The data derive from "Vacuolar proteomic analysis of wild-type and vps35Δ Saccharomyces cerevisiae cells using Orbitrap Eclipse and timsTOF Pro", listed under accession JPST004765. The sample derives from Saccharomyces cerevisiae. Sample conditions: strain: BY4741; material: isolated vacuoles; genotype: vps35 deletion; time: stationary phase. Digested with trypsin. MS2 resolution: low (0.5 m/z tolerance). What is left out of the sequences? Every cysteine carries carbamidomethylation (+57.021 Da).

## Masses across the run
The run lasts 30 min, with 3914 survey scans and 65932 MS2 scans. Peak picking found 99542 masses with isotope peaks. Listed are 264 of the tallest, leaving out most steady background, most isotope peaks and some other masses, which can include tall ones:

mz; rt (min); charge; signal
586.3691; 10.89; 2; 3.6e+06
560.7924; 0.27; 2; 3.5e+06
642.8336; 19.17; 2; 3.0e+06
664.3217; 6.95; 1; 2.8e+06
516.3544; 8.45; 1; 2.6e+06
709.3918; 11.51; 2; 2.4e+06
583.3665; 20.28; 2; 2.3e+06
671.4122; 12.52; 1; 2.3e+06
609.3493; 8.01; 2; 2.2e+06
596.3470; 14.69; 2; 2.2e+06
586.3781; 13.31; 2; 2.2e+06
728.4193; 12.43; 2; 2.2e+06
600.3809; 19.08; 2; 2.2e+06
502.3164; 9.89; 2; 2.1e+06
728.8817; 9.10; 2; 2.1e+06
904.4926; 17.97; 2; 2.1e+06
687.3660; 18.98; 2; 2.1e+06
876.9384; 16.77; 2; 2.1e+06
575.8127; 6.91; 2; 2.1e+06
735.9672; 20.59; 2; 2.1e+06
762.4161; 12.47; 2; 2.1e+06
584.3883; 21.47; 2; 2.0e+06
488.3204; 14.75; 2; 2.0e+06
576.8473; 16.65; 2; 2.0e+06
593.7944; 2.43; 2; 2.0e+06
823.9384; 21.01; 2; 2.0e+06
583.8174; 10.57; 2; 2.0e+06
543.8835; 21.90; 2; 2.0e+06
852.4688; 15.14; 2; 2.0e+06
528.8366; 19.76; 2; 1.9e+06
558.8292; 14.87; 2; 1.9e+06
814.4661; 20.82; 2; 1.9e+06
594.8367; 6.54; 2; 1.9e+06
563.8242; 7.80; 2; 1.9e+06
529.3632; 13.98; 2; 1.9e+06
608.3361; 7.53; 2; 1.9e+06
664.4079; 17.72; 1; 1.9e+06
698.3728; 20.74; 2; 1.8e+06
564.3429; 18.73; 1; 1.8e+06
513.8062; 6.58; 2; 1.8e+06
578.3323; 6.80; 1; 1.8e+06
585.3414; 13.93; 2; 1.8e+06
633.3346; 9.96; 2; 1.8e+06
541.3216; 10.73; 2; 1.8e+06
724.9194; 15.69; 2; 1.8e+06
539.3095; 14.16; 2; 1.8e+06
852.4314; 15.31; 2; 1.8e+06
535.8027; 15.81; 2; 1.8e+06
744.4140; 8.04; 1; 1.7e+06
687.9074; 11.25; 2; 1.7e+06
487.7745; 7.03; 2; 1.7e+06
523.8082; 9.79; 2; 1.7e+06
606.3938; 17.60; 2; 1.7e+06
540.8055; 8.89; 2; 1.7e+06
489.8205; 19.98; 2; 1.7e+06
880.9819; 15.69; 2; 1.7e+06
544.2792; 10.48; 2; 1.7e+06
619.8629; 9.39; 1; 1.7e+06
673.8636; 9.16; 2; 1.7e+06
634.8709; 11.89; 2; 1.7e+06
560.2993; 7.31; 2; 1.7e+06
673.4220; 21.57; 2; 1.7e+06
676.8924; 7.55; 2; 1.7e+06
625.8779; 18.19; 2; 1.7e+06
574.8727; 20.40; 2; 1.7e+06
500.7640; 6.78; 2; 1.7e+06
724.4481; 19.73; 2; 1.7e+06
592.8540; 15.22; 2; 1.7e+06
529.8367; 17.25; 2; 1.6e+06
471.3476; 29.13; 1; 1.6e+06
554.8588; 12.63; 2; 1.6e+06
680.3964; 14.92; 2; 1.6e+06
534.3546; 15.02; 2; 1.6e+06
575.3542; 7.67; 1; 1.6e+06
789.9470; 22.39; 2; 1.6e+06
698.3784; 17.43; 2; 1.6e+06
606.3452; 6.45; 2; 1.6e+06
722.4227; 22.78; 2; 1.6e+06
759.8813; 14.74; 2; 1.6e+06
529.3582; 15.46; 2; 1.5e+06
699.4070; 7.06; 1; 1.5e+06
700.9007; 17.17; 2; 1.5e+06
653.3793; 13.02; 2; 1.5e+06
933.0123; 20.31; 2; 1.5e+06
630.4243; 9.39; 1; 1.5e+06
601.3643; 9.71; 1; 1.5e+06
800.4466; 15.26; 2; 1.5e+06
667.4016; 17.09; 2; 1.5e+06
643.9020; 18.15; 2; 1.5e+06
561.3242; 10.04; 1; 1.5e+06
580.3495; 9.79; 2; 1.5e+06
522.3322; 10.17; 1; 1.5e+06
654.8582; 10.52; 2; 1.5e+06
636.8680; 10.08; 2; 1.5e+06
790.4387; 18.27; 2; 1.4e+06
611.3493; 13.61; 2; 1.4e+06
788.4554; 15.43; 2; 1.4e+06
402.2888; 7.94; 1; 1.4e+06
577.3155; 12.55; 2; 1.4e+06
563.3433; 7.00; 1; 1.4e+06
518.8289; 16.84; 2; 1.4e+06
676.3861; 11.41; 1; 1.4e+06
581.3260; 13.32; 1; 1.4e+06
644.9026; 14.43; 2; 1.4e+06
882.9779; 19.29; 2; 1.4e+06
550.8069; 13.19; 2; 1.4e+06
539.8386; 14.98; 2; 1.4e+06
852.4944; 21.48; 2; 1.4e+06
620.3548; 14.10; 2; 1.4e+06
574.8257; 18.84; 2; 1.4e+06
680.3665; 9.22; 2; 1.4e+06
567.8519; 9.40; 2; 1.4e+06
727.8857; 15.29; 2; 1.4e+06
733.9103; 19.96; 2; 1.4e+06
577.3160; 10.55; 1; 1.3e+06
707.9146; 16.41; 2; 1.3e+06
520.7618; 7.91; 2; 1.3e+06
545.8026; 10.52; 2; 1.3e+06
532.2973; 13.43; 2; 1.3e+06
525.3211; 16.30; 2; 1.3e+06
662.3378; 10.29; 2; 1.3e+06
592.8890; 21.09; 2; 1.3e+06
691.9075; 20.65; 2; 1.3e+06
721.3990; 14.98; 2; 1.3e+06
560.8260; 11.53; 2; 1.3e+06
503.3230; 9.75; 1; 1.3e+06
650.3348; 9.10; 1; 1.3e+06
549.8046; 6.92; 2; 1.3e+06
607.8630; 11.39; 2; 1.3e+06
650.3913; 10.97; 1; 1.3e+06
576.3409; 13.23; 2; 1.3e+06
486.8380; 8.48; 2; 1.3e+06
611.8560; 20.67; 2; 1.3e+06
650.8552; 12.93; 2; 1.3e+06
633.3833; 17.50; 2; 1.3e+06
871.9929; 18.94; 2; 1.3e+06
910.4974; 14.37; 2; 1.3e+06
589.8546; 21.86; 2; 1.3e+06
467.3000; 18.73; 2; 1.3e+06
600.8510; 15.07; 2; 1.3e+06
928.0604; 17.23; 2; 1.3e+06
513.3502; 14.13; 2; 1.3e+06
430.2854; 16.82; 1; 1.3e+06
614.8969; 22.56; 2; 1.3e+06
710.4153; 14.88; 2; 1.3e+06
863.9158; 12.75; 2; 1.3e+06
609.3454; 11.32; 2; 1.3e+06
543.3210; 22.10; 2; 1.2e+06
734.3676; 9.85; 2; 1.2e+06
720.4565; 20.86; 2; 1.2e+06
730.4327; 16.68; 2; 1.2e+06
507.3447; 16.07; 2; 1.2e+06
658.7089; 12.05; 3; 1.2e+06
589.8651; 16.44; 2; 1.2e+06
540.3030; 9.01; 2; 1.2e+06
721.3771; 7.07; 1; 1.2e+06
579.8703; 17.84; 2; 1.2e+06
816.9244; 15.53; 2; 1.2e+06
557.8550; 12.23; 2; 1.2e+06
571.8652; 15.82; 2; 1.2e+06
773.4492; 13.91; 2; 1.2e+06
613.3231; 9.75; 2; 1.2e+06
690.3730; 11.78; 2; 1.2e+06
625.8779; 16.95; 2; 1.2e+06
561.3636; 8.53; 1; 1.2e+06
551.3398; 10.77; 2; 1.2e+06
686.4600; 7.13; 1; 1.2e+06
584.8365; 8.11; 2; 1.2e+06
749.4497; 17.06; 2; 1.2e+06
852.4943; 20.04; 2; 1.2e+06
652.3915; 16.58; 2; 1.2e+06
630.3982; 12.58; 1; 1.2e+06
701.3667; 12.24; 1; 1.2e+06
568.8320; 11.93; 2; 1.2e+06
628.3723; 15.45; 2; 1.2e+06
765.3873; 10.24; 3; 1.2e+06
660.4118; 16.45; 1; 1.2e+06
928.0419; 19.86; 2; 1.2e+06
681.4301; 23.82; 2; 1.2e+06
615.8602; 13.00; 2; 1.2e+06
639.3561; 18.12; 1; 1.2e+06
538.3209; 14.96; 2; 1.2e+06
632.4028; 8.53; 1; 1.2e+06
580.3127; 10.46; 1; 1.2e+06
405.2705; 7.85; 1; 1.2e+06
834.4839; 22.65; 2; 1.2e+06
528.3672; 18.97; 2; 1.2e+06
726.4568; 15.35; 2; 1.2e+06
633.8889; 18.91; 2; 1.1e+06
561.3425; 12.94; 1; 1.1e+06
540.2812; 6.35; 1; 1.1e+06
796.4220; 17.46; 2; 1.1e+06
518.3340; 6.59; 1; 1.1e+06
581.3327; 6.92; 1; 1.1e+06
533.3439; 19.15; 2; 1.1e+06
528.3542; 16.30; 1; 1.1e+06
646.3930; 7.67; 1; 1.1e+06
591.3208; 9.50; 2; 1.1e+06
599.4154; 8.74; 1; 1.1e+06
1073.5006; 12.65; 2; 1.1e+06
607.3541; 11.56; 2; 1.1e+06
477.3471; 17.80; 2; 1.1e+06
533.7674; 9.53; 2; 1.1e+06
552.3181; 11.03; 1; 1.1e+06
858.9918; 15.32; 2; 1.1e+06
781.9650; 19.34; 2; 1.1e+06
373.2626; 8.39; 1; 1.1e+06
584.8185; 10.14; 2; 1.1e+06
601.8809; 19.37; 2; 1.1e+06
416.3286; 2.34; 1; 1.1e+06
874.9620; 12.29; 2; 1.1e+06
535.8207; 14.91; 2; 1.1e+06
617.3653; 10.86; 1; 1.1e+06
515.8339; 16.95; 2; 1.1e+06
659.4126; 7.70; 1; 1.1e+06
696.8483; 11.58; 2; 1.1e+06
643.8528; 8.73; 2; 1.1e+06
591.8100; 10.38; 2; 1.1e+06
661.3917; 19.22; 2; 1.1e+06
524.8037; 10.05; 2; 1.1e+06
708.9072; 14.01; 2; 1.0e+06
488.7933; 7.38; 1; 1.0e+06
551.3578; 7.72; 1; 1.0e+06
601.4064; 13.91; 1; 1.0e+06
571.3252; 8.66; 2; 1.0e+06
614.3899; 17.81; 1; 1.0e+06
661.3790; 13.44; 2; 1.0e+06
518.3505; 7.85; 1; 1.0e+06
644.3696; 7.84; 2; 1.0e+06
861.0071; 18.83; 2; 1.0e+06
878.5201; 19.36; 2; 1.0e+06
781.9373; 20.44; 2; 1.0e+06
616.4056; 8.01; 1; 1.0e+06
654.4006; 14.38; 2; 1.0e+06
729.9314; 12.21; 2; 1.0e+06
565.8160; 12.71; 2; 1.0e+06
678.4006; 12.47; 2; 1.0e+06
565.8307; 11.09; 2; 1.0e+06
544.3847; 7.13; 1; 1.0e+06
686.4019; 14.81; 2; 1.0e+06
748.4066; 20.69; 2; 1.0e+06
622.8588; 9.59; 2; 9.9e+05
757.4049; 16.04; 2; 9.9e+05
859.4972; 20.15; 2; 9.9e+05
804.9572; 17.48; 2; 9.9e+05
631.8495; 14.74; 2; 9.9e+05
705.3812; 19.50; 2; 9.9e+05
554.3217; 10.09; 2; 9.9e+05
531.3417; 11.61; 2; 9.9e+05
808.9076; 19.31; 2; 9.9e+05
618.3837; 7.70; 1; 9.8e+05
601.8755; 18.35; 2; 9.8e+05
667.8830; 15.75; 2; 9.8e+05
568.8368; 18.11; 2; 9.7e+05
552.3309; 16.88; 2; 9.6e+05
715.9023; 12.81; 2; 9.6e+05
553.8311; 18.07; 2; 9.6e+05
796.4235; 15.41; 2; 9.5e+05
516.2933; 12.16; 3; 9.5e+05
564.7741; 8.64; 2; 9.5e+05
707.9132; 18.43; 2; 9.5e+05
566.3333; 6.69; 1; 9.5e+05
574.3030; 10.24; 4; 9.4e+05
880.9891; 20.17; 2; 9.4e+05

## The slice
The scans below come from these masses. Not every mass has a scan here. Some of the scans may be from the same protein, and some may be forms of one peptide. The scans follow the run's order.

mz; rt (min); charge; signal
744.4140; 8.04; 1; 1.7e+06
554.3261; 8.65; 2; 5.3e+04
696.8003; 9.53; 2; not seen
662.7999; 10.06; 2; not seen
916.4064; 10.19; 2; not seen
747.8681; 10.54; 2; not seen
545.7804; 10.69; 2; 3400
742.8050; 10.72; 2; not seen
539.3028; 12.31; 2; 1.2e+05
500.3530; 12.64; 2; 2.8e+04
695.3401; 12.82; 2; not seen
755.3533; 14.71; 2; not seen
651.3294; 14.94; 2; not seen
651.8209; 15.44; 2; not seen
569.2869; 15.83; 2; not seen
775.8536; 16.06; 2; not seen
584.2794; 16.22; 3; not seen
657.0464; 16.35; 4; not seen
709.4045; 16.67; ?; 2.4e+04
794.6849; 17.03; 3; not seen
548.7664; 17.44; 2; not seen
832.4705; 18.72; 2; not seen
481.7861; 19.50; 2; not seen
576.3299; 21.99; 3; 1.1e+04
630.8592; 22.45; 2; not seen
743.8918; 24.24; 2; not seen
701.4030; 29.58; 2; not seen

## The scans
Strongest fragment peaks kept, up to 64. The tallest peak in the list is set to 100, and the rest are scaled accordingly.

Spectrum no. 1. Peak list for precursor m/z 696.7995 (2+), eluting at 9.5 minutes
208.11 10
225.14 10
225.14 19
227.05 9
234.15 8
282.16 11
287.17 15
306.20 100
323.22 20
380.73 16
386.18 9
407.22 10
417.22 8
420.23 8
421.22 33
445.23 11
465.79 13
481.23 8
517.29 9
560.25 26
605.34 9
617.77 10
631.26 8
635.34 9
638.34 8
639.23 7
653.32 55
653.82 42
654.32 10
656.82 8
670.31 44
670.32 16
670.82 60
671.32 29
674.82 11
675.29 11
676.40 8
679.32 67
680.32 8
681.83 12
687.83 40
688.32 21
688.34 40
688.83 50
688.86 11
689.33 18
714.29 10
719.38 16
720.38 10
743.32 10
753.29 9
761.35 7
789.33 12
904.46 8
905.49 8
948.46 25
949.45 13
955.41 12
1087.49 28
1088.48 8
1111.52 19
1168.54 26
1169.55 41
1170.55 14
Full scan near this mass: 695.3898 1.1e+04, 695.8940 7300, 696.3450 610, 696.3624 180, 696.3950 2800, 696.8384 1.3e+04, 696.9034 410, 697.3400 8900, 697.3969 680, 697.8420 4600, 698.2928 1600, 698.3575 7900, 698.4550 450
Identified fragments:
m/z 225.14: b2
m/z 282.16: b3
m/z 306.20: y2
m/z 417.22: a4 or y7(2+)
m/z 421.22: y3
m/z 445.23: b4
m/z 517.29: y4-17
m/z 560.25: b5
m/z 605.34: y5
m/z 653.32: y11(2+)
m/z 687.83: precursor-18(2+)
m/z 719.38: y6
m/z 720.38: y6 iso1
m/z 948.46: y8
m/z 949.45: y8 iso1
m/z 955.41: b9-17
m/z 1087.49: b10
m/z 1088.48: b10 iso1
m/z 1111.52: y9
m/z 1168.54: y10
Shortlist:
- SHGYDNNAIDMR	very high
Source protein: Ectonucleotide pyrophosphatase/phosphodiesterase 1 (NPP1, P25353)

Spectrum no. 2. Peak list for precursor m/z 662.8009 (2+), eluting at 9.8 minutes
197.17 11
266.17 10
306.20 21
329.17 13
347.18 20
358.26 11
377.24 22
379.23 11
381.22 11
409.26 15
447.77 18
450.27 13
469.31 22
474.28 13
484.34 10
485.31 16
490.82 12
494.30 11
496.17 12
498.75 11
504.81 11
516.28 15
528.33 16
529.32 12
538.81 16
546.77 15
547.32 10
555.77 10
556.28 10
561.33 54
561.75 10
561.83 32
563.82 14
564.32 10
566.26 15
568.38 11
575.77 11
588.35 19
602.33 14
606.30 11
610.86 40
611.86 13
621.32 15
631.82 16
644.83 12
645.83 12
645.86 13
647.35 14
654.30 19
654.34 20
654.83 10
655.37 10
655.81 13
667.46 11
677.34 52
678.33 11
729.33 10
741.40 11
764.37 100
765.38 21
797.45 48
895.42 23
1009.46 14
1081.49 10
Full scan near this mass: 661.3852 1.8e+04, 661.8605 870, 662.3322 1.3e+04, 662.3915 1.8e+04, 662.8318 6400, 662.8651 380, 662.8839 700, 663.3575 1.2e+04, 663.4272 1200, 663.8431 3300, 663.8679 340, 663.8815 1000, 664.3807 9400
Identified fragments:
m/z 197.17: b2-18
m/z 306.20: y2
m/z 377.24: y3
m/z 555.77: y10(2+)
m/z 561.33: b5
m/z 602.33: y5-18
m/z 606.30: y11(2+)
m/z 677.34: y6
m/z 678.33: y6 iso1
m/z 764.37: y7
m/z 765.38: y7 iso1
m/z 895.42: y8
m/z 1009.46: y9
Shortlist:
- ITTNMSGNEAMR	very high
Source protein: Serine/threonine-protein kinase ELM1 (ELM1, P32801)

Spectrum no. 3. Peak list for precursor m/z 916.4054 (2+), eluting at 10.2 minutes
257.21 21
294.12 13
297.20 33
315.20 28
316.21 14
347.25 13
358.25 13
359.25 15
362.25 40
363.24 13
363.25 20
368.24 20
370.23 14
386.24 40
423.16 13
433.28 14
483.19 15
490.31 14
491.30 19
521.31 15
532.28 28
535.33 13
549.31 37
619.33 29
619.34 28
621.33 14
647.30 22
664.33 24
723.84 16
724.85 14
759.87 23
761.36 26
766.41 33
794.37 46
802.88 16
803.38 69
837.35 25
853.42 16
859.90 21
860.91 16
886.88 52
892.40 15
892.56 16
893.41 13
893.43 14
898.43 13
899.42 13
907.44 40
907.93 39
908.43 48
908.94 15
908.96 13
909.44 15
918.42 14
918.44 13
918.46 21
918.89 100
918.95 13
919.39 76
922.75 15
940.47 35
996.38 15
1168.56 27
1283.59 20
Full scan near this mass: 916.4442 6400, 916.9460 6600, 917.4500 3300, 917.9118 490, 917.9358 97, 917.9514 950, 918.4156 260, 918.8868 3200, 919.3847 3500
Identified fragments:
m/z 257.21: y2-18
m/z 297.20: b3-18
m/z 315.20: b3
m/z 358.25: a4
m/z 362.25: y3
m/z 363.24: y3 iso1
m/z 368.24: b4-18
m/z 386.24: b4
m/z 433.28: y4
m/z 490.31: y5
m/z 521.31: a5
m/z 532.28: b5-17
m/z 549.31: b5
m/z 619.33: y6
m/z 647.30: b6-17
m/z 664.33: b6
m/z 723.84: y13(2+)
m/z 761.36: b7-17
m/z 766.41: y7
m/z 802.88: y15(2+)
m/z 853.42: y8
m/z 859.90: y16(2+)
m/z 892.56: b8
m/z 907.44: precursor-18(2+)
m/z 940.47: y9
m/z 1168.56: y11
m/z 1283.59: y12
Shortlist:
- LNSAYDNNSSFEGASQK	very high
Source protein: N-glycosylation protein EOS1 (EOS1, P53938)

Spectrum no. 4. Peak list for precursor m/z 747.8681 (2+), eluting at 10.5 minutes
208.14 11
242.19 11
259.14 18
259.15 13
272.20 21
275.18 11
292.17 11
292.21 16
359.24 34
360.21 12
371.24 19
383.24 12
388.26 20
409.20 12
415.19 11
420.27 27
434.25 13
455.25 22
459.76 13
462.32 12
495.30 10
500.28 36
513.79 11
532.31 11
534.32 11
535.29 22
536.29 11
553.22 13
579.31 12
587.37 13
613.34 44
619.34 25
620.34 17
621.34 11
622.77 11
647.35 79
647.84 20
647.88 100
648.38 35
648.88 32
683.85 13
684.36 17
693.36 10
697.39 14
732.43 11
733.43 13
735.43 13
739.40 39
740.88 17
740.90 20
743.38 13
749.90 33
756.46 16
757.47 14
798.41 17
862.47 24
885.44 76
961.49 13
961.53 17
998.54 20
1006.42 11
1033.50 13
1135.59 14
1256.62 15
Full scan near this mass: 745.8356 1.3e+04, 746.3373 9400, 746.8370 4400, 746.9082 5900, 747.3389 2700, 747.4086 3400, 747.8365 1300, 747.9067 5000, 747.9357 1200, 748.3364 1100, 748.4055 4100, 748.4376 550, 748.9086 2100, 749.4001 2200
Identified fragments:
m/z 275.18: b2-17
m/z 292.21: b2
m/z 420.27: b3
m/z 462.32: y4
m/z 535.29: b4
m/z 648.38: y6
m/z 683.85: y12(2+)
m/z 1033.50: b9
Shortlist:
- KYQDPSQADAIMK	moderate
Source protein: Synaptobrevin homolog YKT6 (YKT6, P36015), if the peptide is right

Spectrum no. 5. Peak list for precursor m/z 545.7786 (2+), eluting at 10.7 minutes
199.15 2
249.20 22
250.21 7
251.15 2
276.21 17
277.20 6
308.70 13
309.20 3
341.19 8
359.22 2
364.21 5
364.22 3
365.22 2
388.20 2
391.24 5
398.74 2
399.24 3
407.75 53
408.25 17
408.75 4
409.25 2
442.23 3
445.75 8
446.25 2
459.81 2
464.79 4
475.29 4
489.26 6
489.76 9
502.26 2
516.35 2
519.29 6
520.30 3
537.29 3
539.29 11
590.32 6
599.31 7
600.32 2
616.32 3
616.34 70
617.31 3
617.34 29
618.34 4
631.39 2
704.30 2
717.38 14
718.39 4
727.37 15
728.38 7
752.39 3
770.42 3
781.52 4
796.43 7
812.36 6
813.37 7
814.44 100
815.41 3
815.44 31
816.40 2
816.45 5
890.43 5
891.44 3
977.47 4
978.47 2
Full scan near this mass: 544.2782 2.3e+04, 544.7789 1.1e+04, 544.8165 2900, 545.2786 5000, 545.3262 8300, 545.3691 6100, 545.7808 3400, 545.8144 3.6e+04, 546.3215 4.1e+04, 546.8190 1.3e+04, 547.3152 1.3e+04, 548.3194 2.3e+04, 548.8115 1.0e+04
Identified fragments:
m/z 249.20: a2
m/z 276.21: y2
m/z 277.20: b2
m/z 308.70: y5(2+)
m/z 359.22: y6(2+)
m/z 391.24: y3
m/z 407.75: y7(2+)
m/z 475.29: b4
m/z 502.26: y4-17
m/z 519.29: y4
m/z 520.30: y4 iso1
m/z 599.31: y5-17
m/z 600.32: y5-17 iso1
m/z 616.34: y5
m/z 617.31: y5 iso1
m/z 717.38: y6
m/z 718.39: y6 iso1
m/z 796.43: y7-18
m/z 814.44: y7
Shortlist:
- YLPTPQDTR	very high
Source protein: Sporulation protein RMD1 (RMD1, Q03441)

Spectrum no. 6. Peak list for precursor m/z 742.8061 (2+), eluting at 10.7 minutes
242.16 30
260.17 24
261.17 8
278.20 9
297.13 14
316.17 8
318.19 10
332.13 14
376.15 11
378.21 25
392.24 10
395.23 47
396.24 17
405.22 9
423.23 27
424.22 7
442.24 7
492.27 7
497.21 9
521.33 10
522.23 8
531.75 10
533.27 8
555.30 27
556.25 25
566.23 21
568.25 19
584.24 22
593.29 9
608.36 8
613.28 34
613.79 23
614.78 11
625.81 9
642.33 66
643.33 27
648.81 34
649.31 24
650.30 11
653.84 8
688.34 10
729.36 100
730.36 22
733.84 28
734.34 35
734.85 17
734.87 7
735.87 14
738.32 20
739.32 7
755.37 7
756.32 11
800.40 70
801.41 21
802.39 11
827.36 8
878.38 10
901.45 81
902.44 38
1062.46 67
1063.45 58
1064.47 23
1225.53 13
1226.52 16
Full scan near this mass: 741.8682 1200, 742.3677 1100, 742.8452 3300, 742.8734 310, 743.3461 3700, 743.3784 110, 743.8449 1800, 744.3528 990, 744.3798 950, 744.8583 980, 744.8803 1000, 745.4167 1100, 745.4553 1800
Identified fragments:
m/z 242.16: b3-18
m/z 260.17: b3
m/z 278.20: y2
m/z 376.15: y3-17
m/z 395.23: a4
m/z 405.22: b4-18
m/z 423.23: b4
m/z 424.22: b4 iso1
m/z 531.75: y9(2+)
m/z 555.30: a5
m/z 556.25: y4
m/z 613.28: y10(2+)
m/z 643.33: y5
m/z 648.81: y11(2+)
m/z 730.36: y6
m/z 733.84: precursor-18(2+)
m/z 755.37: b7
m/z 801.41: y7
m/z 802.39: y7 iso1
m/z 902.44: y8
m/z 1062.46: y9
m/z 1225.53: y10
Shortlist:
- STAYCTASSYN(deam)MK	very low
Source protein: Sporulation protein RMD1 (RMD1, Q03441), if the peptide is right

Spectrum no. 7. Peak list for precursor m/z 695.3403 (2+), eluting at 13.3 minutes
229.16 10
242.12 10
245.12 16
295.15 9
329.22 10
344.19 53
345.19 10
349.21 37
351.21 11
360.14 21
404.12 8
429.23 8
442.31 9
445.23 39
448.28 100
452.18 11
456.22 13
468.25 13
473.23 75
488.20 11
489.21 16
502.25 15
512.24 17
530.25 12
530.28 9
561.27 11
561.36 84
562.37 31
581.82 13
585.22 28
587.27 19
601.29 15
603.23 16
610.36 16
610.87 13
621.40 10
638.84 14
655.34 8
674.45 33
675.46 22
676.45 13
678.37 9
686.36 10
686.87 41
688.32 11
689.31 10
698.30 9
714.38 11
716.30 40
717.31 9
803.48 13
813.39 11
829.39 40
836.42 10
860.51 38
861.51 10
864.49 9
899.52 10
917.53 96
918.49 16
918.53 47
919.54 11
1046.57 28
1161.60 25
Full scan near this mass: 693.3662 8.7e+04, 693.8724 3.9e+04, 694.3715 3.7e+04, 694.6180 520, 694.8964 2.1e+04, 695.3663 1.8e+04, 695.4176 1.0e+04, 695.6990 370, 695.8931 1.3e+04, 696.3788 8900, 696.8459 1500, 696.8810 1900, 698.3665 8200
Identified fragments:
m/z 229.16: b2
m/z 245.12: y2-17
m/z 344.19: b3
m/z 349.21: y3
m/z 445.23: a4
m/z 448.28: y4
m/z 473.23: b4
m/z 502.25: a5
m/z 512.24: b5-18
m/z 530.25: b5
m/z 561.36: y5
m/z 562.37: y5 iso1
m/z 587.27: b6
m/z 638.84: y12(2+)
m/z 674.45: y6
m/z 686.36: precursor-18(2+)
m/z 688.32: a7
m/z 698.30: b7-18
m/z 716.30: b7
m/z 717.31: b7 iso1
m/z 803.48: y7
m/z 829.39: b8
m/z 860.51: y8
m/z 861.51: y8 iso1
m/z 899.52: y9-18
m/z 917.53: y9
m/z 918.49: y9 iso1
m/z 1046.57: y10
m/z 1161.60: y11
Shortlist:
- LDDEGGEIIVSDK	very high
Source protein: Sporulation protein RMD1 (RMD1, Q03441)

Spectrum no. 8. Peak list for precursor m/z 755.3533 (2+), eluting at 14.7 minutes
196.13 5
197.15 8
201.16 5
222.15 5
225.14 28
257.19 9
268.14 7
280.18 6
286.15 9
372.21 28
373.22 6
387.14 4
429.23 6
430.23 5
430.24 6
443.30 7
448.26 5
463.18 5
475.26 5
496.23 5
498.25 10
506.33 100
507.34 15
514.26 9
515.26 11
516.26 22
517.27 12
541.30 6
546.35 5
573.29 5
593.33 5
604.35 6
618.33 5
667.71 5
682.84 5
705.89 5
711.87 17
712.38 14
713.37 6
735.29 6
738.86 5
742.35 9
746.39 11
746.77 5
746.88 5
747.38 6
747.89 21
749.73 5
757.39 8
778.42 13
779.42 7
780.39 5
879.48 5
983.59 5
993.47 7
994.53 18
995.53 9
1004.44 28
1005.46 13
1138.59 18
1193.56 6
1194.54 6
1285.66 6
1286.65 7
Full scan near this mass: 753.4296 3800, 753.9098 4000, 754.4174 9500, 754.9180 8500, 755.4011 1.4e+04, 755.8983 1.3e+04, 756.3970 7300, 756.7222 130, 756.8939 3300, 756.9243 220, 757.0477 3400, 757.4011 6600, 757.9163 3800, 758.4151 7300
Identified fragments:
m/z 197.15: a2
m/z 225.14: b2
m/z 372.21: b3
m/z 373.22: b3 iso1
m/z 429.23: b4
m/z 498.25: b5-18
m/z 506.33: y4
m/z 507.34: y4 iso1
m/z 516.26: b5
m/z 541.30: y9(2+)
m/z 604.35: y5-17
m/z 711.87: y12(2+)
m/z 742.35: b7
m/z 746.39: precursor-18(2+)
m/z 879.48: y7-18
m/z 994.53: y8
m/z 995.53: y8 iso1
m/z 1004.44: b9
m/z 1005.46: b9 iso1
m/z 1138.59: y10
m/z 1285.66: y11
Shortlist:
- SHFGSPEFDPYVK	very high
Source protein: Ectonucleotide pyrophosphatase/phosphodiesterase 1 (NPP1, P25353)

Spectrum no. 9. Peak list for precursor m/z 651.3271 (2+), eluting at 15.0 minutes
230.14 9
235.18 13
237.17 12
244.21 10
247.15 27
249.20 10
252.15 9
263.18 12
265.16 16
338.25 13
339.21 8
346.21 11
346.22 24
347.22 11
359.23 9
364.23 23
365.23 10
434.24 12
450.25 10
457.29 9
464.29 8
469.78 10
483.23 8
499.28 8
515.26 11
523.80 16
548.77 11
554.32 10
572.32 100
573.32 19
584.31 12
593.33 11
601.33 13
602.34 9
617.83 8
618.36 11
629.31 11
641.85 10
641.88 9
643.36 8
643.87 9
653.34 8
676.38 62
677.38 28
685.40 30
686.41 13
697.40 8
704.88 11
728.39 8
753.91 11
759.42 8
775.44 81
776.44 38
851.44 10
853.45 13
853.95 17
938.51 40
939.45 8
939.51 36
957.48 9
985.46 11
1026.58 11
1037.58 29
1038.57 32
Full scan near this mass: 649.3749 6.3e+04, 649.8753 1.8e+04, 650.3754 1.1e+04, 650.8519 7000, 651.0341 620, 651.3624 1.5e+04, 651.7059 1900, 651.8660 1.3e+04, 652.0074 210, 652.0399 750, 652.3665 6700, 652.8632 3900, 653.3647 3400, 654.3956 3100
Identified fragments:
m/z 237.17: a2
m/z 244.21: y2
m/z 247.15: b2-18
m/z 265.16: b2
m/z 346.22: b3-18
m/z 364.23: b3
m/z 469.78: y8(2+)
m/z 499.28: a4
m/z 676.38: y6
m/z 677.38: y6 iso1
m/z 775.44: y7
m/z 776.44: y7 iso1
m/z 938.51: y8
m/z 939.45: y8 iso1
m/z 1037.58: y9
Shortlist:
- YTVYVNGNFPK	high
Source protein: Ectonucleotide pyrophosphatase/phosphodiesterase 1 (NPP1, P25353)

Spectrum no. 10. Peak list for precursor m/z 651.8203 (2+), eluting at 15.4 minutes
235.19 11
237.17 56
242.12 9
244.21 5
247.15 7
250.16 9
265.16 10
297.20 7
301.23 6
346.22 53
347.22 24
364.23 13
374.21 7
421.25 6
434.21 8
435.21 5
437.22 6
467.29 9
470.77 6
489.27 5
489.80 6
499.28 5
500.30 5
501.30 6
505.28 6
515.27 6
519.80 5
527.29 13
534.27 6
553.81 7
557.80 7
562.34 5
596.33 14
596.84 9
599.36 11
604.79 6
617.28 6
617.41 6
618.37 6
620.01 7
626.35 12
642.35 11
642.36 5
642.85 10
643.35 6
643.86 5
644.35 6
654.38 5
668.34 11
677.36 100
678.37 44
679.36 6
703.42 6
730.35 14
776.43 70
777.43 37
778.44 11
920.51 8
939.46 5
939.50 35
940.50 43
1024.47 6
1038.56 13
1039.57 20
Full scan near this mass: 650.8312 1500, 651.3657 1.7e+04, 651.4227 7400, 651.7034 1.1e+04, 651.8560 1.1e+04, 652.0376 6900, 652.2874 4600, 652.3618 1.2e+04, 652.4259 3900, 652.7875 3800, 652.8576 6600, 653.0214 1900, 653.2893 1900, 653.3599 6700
Compared with scan 9, this peptide measures about 0.99 Da heavier. Shared peaks include scan 9's b2, b3 and y2.
Identified fragments:
m/z 237.17: a2
m/z 244.21: y2
m/z 247.15: b2-18
m/z 265.16: b2
m/z 346.22: b3-18
m/z 364.23: b3
m/z 374.21: y3-17
m/z 499.28: a4
m/z 505.28: y4
m/z 519.80: y9(2+)
m/z 527.29: b4
m/z 562.34: y5
m/z 626.35: b5
m/z 642.85: precursor-18(2+)
m/z 677.36: y6
m/z 678.37: y6 iso1
m/z 776.43: y7
m/z 777.43: y7 iso1
m/z 939.50: y8
m/z 1038.56: y9
Shortlist:
- YTVYVN(deam)GNFPK	very high
Source protein: Ectonucleotide pyrophosphatase/phosphodiesterase 1 (NPP1, P25353)

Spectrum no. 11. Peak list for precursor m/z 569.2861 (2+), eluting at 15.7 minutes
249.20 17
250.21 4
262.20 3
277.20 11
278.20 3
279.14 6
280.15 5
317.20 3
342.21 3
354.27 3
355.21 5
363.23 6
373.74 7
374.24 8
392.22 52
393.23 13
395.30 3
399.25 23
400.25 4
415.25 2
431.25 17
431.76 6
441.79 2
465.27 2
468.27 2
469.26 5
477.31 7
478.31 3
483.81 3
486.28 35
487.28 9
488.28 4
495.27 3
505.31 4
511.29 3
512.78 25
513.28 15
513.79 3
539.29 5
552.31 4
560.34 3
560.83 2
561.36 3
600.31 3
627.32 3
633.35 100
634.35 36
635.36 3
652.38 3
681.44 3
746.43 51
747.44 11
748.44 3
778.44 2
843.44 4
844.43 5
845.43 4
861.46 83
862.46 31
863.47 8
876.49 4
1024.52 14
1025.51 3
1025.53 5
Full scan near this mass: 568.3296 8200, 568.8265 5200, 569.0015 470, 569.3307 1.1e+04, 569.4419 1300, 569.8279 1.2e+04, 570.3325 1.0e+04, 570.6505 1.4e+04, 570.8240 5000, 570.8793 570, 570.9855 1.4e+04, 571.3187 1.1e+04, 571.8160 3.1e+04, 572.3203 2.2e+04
Identified fragments:
m/z 249.20: a2
m/z 262.20: y2
m/z 277.20: b2
m/z 317.20: y5(2+)
m/z 373.74: y6(2+)
m/z 374.24: b3-18
m/z 392.22: b3
m/z 393.23: b3 iso1
m/z 399.25: y3
m/z 400.25: y3 iso1
m/z 431.25: y7(2+)
m/z 468.27: y4-18
m/z 469.26: y4-17
m/z 477.31: a4
m/z 486.28: y4
m/z 505.31: b4
m/z 512.78: y8(2+)
m/z 560.34: precursor-18(2+)
m/z 633.35: y5
m/z 634.35: y5 iso1
m/z 652.38: b5
m/z 746.43: y6
m/z 747.44: y6 iso1
m/z 843.44: y7-18
m/z 844.43: y7-17
m/z 861.46: y7
m/z 862.46: y7 iso1
m/z 876.49: b7
m/z 1024.52: y8
m/z 1025.51: y8 iso1
Shortlist:
- LYDIFSHSR	high
- EM(ox)DIKMINK	very low
The fragments do not clearly separate these candidates.

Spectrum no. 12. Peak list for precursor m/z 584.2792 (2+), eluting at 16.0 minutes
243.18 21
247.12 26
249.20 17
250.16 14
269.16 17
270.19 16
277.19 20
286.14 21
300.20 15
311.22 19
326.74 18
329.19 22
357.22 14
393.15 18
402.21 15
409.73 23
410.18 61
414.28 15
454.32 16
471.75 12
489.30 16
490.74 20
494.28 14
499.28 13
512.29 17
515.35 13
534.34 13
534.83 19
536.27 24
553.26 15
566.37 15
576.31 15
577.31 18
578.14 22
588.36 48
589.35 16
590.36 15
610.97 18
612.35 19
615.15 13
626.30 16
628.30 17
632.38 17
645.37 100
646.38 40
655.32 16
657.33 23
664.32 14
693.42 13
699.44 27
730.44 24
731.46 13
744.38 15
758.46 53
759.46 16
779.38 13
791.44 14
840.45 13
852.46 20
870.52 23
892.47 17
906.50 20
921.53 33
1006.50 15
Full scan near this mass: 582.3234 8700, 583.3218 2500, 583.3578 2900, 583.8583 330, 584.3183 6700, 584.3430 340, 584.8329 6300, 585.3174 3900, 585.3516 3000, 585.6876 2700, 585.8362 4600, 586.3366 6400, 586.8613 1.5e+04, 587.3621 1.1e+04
Identified fragments:
m/z 243.18: y2-18
m/z 247.12: b2
m/z 410.18: b3
m/z 588.36: y5
m/z 589.35: y5 iso1
m/z 645.37: y6
m/z 646.38: y6 iso1
m/z 758.46: y7
m/z 759.46: y7 iso1
m/z 921.53: y8
Shortlist:
- MDYLGPMVNK	high
Source protein: Adenylate cyclase (CYR1, P08678)

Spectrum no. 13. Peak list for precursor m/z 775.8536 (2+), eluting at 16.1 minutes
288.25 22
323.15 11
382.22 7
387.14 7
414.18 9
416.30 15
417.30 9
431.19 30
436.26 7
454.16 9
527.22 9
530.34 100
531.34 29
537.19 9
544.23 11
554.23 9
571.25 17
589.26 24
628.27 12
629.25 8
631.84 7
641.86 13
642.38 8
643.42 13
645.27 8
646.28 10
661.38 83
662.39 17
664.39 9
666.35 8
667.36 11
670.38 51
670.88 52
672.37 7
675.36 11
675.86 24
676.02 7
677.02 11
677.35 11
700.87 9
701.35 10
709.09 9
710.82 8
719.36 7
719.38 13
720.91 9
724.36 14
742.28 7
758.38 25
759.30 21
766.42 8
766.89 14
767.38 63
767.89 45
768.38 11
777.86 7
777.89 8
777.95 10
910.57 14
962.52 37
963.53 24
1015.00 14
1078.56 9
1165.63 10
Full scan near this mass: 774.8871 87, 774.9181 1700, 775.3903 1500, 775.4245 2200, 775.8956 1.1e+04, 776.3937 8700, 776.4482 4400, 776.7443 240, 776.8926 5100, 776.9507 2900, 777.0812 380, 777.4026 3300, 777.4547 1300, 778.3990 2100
Identified fragments:
m/z 288.25: y2
m/z 414.18: b4-17
m/z 416.30: y3
m/z 431.19: b4
m/z 530.34: y4
m/z 531.34: y4 iso1
m/z 571.25: b6-18
m/z 589.26: b6
m/z 628.27: b7-18
m/z 643.42: y5-18
m/z 646.28: b7
m/z 661.38: y5
m/z 662.39: y5 iso1
m/z 666.35: y12-18(2+)
m/z 675.36: y12(2+)
m/z 766.89: precursor-18(2+)
m/z 962.52: y8
m/z 963.53: y8 iso1
Shortlist:
- NSNDGTGMLMNQLR	very high
Source protein: Ectonucleotide pyrophosphatase/phosphodiesterase 1 (NPP1, P25353)

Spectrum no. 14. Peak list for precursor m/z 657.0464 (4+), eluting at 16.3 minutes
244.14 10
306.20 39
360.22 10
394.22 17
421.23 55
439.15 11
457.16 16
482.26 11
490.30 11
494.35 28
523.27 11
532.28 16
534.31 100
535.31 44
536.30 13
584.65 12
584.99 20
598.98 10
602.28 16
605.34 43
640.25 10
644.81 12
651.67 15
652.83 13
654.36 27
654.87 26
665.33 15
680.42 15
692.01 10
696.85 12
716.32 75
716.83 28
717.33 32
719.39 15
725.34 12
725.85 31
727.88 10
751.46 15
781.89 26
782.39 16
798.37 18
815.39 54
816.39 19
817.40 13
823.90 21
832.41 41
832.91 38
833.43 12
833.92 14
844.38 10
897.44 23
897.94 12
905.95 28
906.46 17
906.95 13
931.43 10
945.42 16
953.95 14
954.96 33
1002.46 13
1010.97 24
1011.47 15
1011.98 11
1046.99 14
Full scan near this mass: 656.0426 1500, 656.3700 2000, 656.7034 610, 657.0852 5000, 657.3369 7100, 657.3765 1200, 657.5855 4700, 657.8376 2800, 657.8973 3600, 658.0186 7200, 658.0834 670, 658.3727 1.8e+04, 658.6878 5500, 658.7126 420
Compared with scan 1, this peptide measures about 1232.57 Da heavier. Shared peaks include that scan's y2, y3, y5 and y6.
Identified fragments:
m/z 244.14: b2
m/z 306.20: y2
m/z 360.22: y6(2+)
m/z 421.23: y3
m/z 532.28: b9(2+)
m/z 534.31: y4
m/z 535.31: y4 iso1
m/z 584.99: y10(2+)
m/z 602.28: b5
m/z 605.34: y5
m/z 696.85: y12(2+)
m/z 716.32: b6
m/z 719.39: y6
m/z 725.34: y13(2+)
m/z 781.89: y14(2+)
m/z 798.37: b7-17
m/z 815.39: b7
m/z 832.41: y15(2+)
m/z 833.43: y7
m/z 905.95: y16(2+)
m/z 931.43: y8-17
m/z 953.95: b17(2+)
m/z 1010.97: b18(2+)
Shortlist:
- DKNEDNVFTIGSHGYDNNAIDMR	very high
Source protein: Ectonucleotide pyrophosphatase/phosphodiesterase 1 (NPP1, P25353)

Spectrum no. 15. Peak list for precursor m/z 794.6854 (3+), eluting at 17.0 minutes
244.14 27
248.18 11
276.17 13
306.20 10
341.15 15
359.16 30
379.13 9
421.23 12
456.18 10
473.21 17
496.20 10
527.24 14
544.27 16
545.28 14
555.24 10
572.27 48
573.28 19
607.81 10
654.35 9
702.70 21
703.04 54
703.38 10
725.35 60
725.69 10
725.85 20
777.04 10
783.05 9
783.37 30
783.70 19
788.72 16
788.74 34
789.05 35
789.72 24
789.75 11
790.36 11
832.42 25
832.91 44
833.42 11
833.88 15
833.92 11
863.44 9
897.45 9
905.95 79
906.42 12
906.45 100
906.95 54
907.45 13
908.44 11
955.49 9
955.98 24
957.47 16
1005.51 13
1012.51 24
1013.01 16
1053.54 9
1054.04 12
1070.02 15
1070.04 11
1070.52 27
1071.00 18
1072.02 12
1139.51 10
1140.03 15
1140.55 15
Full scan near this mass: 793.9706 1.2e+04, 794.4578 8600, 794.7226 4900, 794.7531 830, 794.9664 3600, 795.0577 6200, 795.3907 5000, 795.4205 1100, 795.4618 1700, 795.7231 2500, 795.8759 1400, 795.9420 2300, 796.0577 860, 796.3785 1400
Against scan 14, this peptide measures about 243.12 Da lighter. Recurring here: that scan's y2, y3, y7, y13(2+) and y16(2+). Shifted by that mass: that scan's b5 to 359.16 (b3 here), b6 to 473.21 (b4 here), b7 to 572.27 (b5 here).
Identified fragments:
m/z 244.14: b2
m/z 306.20: y2
m/z 341.15: b3-18
m/z 359.16: b3
m/z 421.23: y3
m/z 456.18: b4-17
m/z 473.21: b4
m/z 544.27: a5
m/z 555.24: b5-17
m/z 572.27: b5
m/z 573.28: b5 iso1
m/z 607.81: b11(2+)
m/z 725.35: y13(2+)
m/z 789.05: precursor-18(3+)
m/z 832.42: y15(2+) or b15(2+)
m/z 833.42: y7
m/z 905.95: y16(2+)
m/z 955.49: y17(2+)
m/z 1012.51: y18(2+)
m/z 1070.02: y19(2+)
Shortlist:
- NEDNVFTIGSHGYDNNAIDMR	very high
Source protein: Ectonucleotide pyrophosphatase/phosphodiesterase 1 (NPP1, P25353)

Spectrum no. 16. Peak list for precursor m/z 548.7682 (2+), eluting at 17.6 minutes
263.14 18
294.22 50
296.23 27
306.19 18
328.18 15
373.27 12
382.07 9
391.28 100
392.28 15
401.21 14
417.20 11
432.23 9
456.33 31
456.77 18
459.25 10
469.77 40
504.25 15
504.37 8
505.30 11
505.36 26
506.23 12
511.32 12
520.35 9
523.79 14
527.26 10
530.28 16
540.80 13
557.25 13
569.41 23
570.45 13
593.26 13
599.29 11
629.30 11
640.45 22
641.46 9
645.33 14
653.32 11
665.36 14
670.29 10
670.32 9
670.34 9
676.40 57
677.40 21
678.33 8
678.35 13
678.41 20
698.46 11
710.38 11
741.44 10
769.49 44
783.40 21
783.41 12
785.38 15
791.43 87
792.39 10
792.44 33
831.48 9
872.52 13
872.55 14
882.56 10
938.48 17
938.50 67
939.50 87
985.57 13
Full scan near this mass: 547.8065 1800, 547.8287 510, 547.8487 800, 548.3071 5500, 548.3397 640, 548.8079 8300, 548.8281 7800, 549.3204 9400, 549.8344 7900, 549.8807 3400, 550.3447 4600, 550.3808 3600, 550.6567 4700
Identified fragments:
m/z 294.22: y2
m/z 306.19: b3
m/z 373.27: y3-18
m/z 391.28: y3
m/z 392.28: y3 iso1
m/z 469.77: y8(2+)
m/z 504.25: y4
m/z 505.36: y9(2+)
m/z 593.26: b6
m/z 676.40: y6
m/z 677.40: y6 iso1
m/z 785.38: b8-18
m/z 791.43: y7
m/z 792.39: y7 iso1
m/z 938.50: y8
Shortlist:
- SAFDGDIPFK	very high
Source protein: Ectonucleotide pyrophosphatase/phosphodiesterase 1 (NPP1, P25353)

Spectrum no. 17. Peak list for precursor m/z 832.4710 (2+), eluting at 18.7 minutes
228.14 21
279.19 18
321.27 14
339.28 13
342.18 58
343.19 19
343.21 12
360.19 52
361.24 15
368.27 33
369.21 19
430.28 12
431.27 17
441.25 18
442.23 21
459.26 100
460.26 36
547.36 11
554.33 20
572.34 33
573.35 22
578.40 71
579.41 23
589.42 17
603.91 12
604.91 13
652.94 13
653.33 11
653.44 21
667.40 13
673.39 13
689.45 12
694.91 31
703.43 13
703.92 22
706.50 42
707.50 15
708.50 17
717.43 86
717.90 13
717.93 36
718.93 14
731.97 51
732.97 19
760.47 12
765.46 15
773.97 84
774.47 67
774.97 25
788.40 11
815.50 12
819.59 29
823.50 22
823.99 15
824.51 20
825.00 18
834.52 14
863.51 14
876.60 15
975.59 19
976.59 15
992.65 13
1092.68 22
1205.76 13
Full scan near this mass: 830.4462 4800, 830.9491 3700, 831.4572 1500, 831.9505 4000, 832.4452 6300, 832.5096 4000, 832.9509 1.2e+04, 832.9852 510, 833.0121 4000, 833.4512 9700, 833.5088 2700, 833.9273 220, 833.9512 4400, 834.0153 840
Identified fragments:
m/z 342.18: b4-18
m/z 360.19: b4
m/z 361.24: b4 iso1
m/z 368.27: y3
m/z 431.27: a5
m/z 441.25: b5-18
m/z 442.23: b5-17
m/z 459.26: b5
m/z 460.26: b5 iso1
m/z 554.33: b6-18
m/z 572.34: b6
m/z 578.40: y5
m/z 579.41: y5 iso1
m/z 652.94: y12(2+)
m/z 673.39: b7
m/z 689.45: y6-17
m/z 706.50: y6
m/z 707.50: y6 iso1
m/z 717.43: b14(2+)
m/z 731.97: y14(2+)
m/z 760.47: a8
m/z 773.97: b15(2+)
m/z 788.40: b8
m/z 819.59: y7
m/z 823.50: precursor-18(2+)
m/z 876.60: y8
m/z 1092.68: y10
m/z 1205.76: y11
Shortlist:
- NSSAVITDGLKPIHIV	very high
Source protein: Cystathionine beta-synthase (CYS4, P32582)

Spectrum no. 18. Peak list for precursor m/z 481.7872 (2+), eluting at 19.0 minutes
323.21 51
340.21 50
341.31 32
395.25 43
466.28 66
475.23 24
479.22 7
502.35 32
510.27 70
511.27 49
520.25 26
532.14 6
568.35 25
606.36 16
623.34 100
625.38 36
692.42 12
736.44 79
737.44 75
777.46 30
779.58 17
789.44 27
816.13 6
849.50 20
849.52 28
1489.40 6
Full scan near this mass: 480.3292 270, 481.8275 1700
Identified fragments:
m/z 340.21: b3
m/z 395.25: y3
m/z 510.27: y4
m/z 568.35: b5
m/z 606.36: y5-17
m/z 623.34: y5
m/z 625.38: b6
m/z 736.44: y6
m/z 849.52: y7
Shortlist:
- LLLLN(deam)GYR	very high
Source protein: Adenylate cyclase (CYR1, P08678)

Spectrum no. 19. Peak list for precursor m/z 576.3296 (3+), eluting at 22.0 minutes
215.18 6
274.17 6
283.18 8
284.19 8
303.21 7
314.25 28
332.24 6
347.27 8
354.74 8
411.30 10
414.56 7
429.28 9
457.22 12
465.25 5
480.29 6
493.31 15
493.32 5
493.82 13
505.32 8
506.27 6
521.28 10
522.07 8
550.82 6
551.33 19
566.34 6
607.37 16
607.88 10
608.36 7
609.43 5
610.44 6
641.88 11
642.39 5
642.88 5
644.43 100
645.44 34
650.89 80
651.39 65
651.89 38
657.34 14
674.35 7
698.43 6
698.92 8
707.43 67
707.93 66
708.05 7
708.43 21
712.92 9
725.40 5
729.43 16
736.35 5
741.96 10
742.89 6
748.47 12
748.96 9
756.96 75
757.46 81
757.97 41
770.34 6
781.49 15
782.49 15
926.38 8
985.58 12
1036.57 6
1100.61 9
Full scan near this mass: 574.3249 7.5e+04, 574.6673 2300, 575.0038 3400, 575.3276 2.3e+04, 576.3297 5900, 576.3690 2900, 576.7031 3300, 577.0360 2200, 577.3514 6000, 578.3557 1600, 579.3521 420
Identified fragments:
m/z 215.18: b2
m/z 274.17: y5(2+)
m/z 314.25: b3
m/z 347.27: y3
m/z 493.31: y9(2+)
m/z 505.32: y14(3+)
m/z 550.82: y10(2+)
m/z 607.37: y11(2+)
m/z 641.88: y12-18(2+)
m/z 644.43: y6
m/z 645.44: y6 iso1
m/z 650.89: y12(2+)
m/z 698.43: y13-18(2+)
m/z 707.43: y13(2+)
m/z 756.96: y14(2+)
m/z 781.49: y7
m/z 985.58: y9
m/z 1100.61: y10
Shortlist:
- TIVISLDGFHPSLISK	very high
Source protein: Ectonucleotide pyrophosphatase/phosphodiesterase 1 (NPP1, P25353)

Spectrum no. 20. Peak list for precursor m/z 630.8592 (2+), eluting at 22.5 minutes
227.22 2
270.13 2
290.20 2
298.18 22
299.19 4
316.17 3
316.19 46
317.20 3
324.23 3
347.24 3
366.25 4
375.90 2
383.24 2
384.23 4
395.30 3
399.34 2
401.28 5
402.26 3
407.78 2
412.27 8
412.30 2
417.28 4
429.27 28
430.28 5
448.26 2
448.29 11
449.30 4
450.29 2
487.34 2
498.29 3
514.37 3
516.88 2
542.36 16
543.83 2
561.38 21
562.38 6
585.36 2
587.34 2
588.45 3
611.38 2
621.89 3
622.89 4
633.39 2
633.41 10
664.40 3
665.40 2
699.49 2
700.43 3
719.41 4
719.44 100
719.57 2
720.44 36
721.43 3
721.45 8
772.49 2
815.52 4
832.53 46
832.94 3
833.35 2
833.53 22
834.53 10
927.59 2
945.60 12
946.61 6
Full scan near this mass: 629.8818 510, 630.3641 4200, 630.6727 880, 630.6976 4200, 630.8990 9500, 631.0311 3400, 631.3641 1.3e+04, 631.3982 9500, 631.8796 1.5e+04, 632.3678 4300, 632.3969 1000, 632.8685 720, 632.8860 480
Identified fragments:
m/z 298.18: b3-18
m/z 316.19: b3
m/z 347.24: y3
m/z 401.28: a4
m/z 412.27: b4-17
m/z 429.27: b4
m/z 448.29: y4
m/z 449.30: y4 iso1
m/z 514.37: a5
m/z 542.36: b5
m/z 561.38: y5
m/z 562.38: y5 iso1
m/z 611.38: b6-18
m/z 700.43: b7
m/z 719.44: y7
m/z 815.52: y8-17
m/z 832.53: y8
m/z 927.59: y9-18
m/z 945.60: y9
m/z 946.61: y9 iso1
Shortlist:
- DSLLLSALTTAR	very high
Source protein: N-glycosylation protein EOS1 (EOS1, P53938)

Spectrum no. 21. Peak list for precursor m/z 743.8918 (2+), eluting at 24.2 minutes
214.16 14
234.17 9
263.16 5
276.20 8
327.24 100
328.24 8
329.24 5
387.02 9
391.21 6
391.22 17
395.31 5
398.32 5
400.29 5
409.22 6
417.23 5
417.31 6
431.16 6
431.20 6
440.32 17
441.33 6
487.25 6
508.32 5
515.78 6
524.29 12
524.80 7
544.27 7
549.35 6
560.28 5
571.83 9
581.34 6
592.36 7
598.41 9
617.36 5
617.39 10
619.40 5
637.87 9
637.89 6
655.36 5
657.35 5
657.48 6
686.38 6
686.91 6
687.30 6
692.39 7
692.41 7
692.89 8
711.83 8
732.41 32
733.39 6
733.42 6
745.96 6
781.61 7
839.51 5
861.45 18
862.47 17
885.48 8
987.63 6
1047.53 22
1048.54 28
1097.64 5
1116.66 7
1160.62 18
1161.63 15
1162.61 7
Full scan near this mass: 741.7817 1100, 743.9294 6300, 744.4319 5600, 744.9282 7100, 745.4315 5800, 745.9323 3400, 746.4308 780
Identified fragments:
m/z 214.16: b2
m/z 276.20: y2
m/z 327.24: b3
m/z 391.22: y3
m/z 440.32: b4
m/z 441.33: b4 iso1
m/z 487.25: y4-17
m/z 524.29: y8(2+)
m/z 571.83: y9-18(2+)
m/z 598.41: a5
m/z 617.39: y5
m/z 686.91: y11(2+)
m/z 732.41: y6
m/z 733.39: y6 iso1
m/z 861.45: y7
m/z 1047.53: y8
m/z 1160.62: y9
m/z 1161.63: y9 iso1
Shortlist:
- NVIIWEDLLDEK	very high
Source protein: Ectonucleotide pyrophosphatase/phosphodiesterase 1 (NPP1, P25353)

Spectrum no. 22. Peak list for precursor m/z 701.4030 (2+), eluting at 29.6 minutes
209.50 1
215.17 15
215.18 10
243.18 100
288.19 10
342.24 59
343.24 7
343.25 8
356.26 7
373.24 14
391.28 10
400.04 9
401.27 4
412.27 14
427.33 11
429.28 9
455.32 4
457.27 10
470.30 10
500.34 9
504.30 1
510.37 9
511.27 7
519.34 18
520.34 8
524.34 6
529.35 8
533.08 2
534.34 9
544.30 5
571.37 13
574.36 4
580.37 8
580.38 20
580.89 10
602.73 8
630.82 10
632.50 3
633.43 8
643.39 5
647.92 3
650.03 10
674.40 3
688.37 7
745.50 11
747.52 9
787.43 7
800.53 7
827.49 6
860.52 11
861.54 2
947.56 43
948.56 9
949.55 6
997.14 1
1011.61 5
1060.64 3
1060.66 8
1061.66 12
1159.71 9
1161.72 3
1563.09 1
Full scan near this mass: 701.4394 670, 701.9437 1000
Identified fragments:
m/z 215.17: a2
m/z 243.18: b2
m/z 342.24: b3
m/z 373.24: y3-18 or y6(2+)
m/z 391.28: y3
m/z 427.33: a4
m/z 455.32: b4
m/z 519.34: y4
m/z 520.34: y4 iso1
m/z 524.34: b5-18
m/z 571.37: y10-18(2+)
m/z 580.38: y10(2+)
m/z 632.50: y5
m/z 745.50: y6
m/z 860.52: y7
m/z 861.54: y7 iso1
m/z 947.56: y8
m/z 948.56: y8 iso1
m/z 1011.61: b9
m/z 1060.66: y9
m/z 1159.71: y10
Shortlist:
- LEVISDLLQMLK	very high
Source protein: Sporulation protein RMD1 (RMD1, Q03441)

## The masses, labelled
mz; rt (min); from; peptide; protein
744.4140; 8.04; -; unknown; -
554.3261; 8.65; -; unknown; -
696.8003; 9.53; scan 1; SHGYDNNAIDMR; NPP1
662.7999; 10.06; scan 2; ITTNMSGNEAMR; ELM1
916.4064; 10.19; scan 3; LNSAYDNNSSFEGASQK; EOS1
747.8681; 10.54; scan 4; KYQDPSQADAIMK (uncertain); YKT6, if the peptide is right
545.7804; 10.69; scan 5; YLPTPQDTR; RMD1
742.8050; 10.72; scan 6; STAYCTASSYN(deam)MK (only a guess); RMD1, if the peptide is right
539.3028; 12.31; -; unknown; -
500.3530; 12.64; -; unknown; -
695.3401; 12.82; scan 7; LDDEGGEIIVSDK; RMD1
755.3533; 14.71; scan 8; SHFGSPEFDPYVK; NPP1
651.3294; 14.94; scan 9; YTVYVNGNFPK; NPP1
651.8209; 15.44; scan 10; YTVYVN(deam)GNFPK; NPP1
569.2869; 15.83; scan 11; LYDIFSHSR; -
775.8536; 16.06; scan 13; NSNDGTGMLMNQLR; NPP1
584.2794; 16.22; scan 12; MDYLGPMVNK; CYR1
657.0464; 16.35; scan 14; DKNEDNVFTIGSHGYDNNAIDMR; NPP1
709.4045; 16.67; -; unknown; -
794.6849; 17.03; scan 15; NEDNVFTIGSHGYDNNAIDMR; NPP1
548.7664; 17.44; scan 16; SAFDGDIPFK; NPP1
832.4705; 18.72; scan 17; NSSAVITDGLKPIHIV; CYS4
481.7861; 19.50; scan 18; LLLLN(deam)GYR; CYR1
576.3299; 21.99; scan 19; TIVISLDGFHPSLISK; NPP1
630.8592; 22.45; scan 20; DSLLLSALTTAR; EOS1
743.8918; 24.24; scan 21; NVIIWEDLLDEK; NPP1
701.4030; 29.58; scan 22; LEVISDLLQMLK; RMD1

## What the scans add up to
- Scans 1, 8, 9, 10, 13, 14, 15, 16, 19 and 21: 9 peptides of Ectonucleotide pyrophosphatase/phosphodiesterase 1 (NPP1, P25353). These scans cover residues 146-158, 170-185, 275-284, 426-437, 479-489, 530-552 and 591-604 of its 742 residues.
- Scans 3 and 20: 2 peptides of N-glycosylation protein EOS1 (EOS1, P53938). These scans cover residues 97-113 and 121-132 of its 366 residues.
- Scans 5, 7 and 22: 3 peptides of Sporulation protein RMD1 (RMD1, Q03441). These scans cover residues 34-42, 189-201 and 380-391 of its 430 residues. Scan 6 may belong here too.
- Scans 12 and 18: 2 peptides of Adenylate cyclase (CYR1, P08678). These scans cover residues 745-752 and 1791-1800 of its 2026 residues.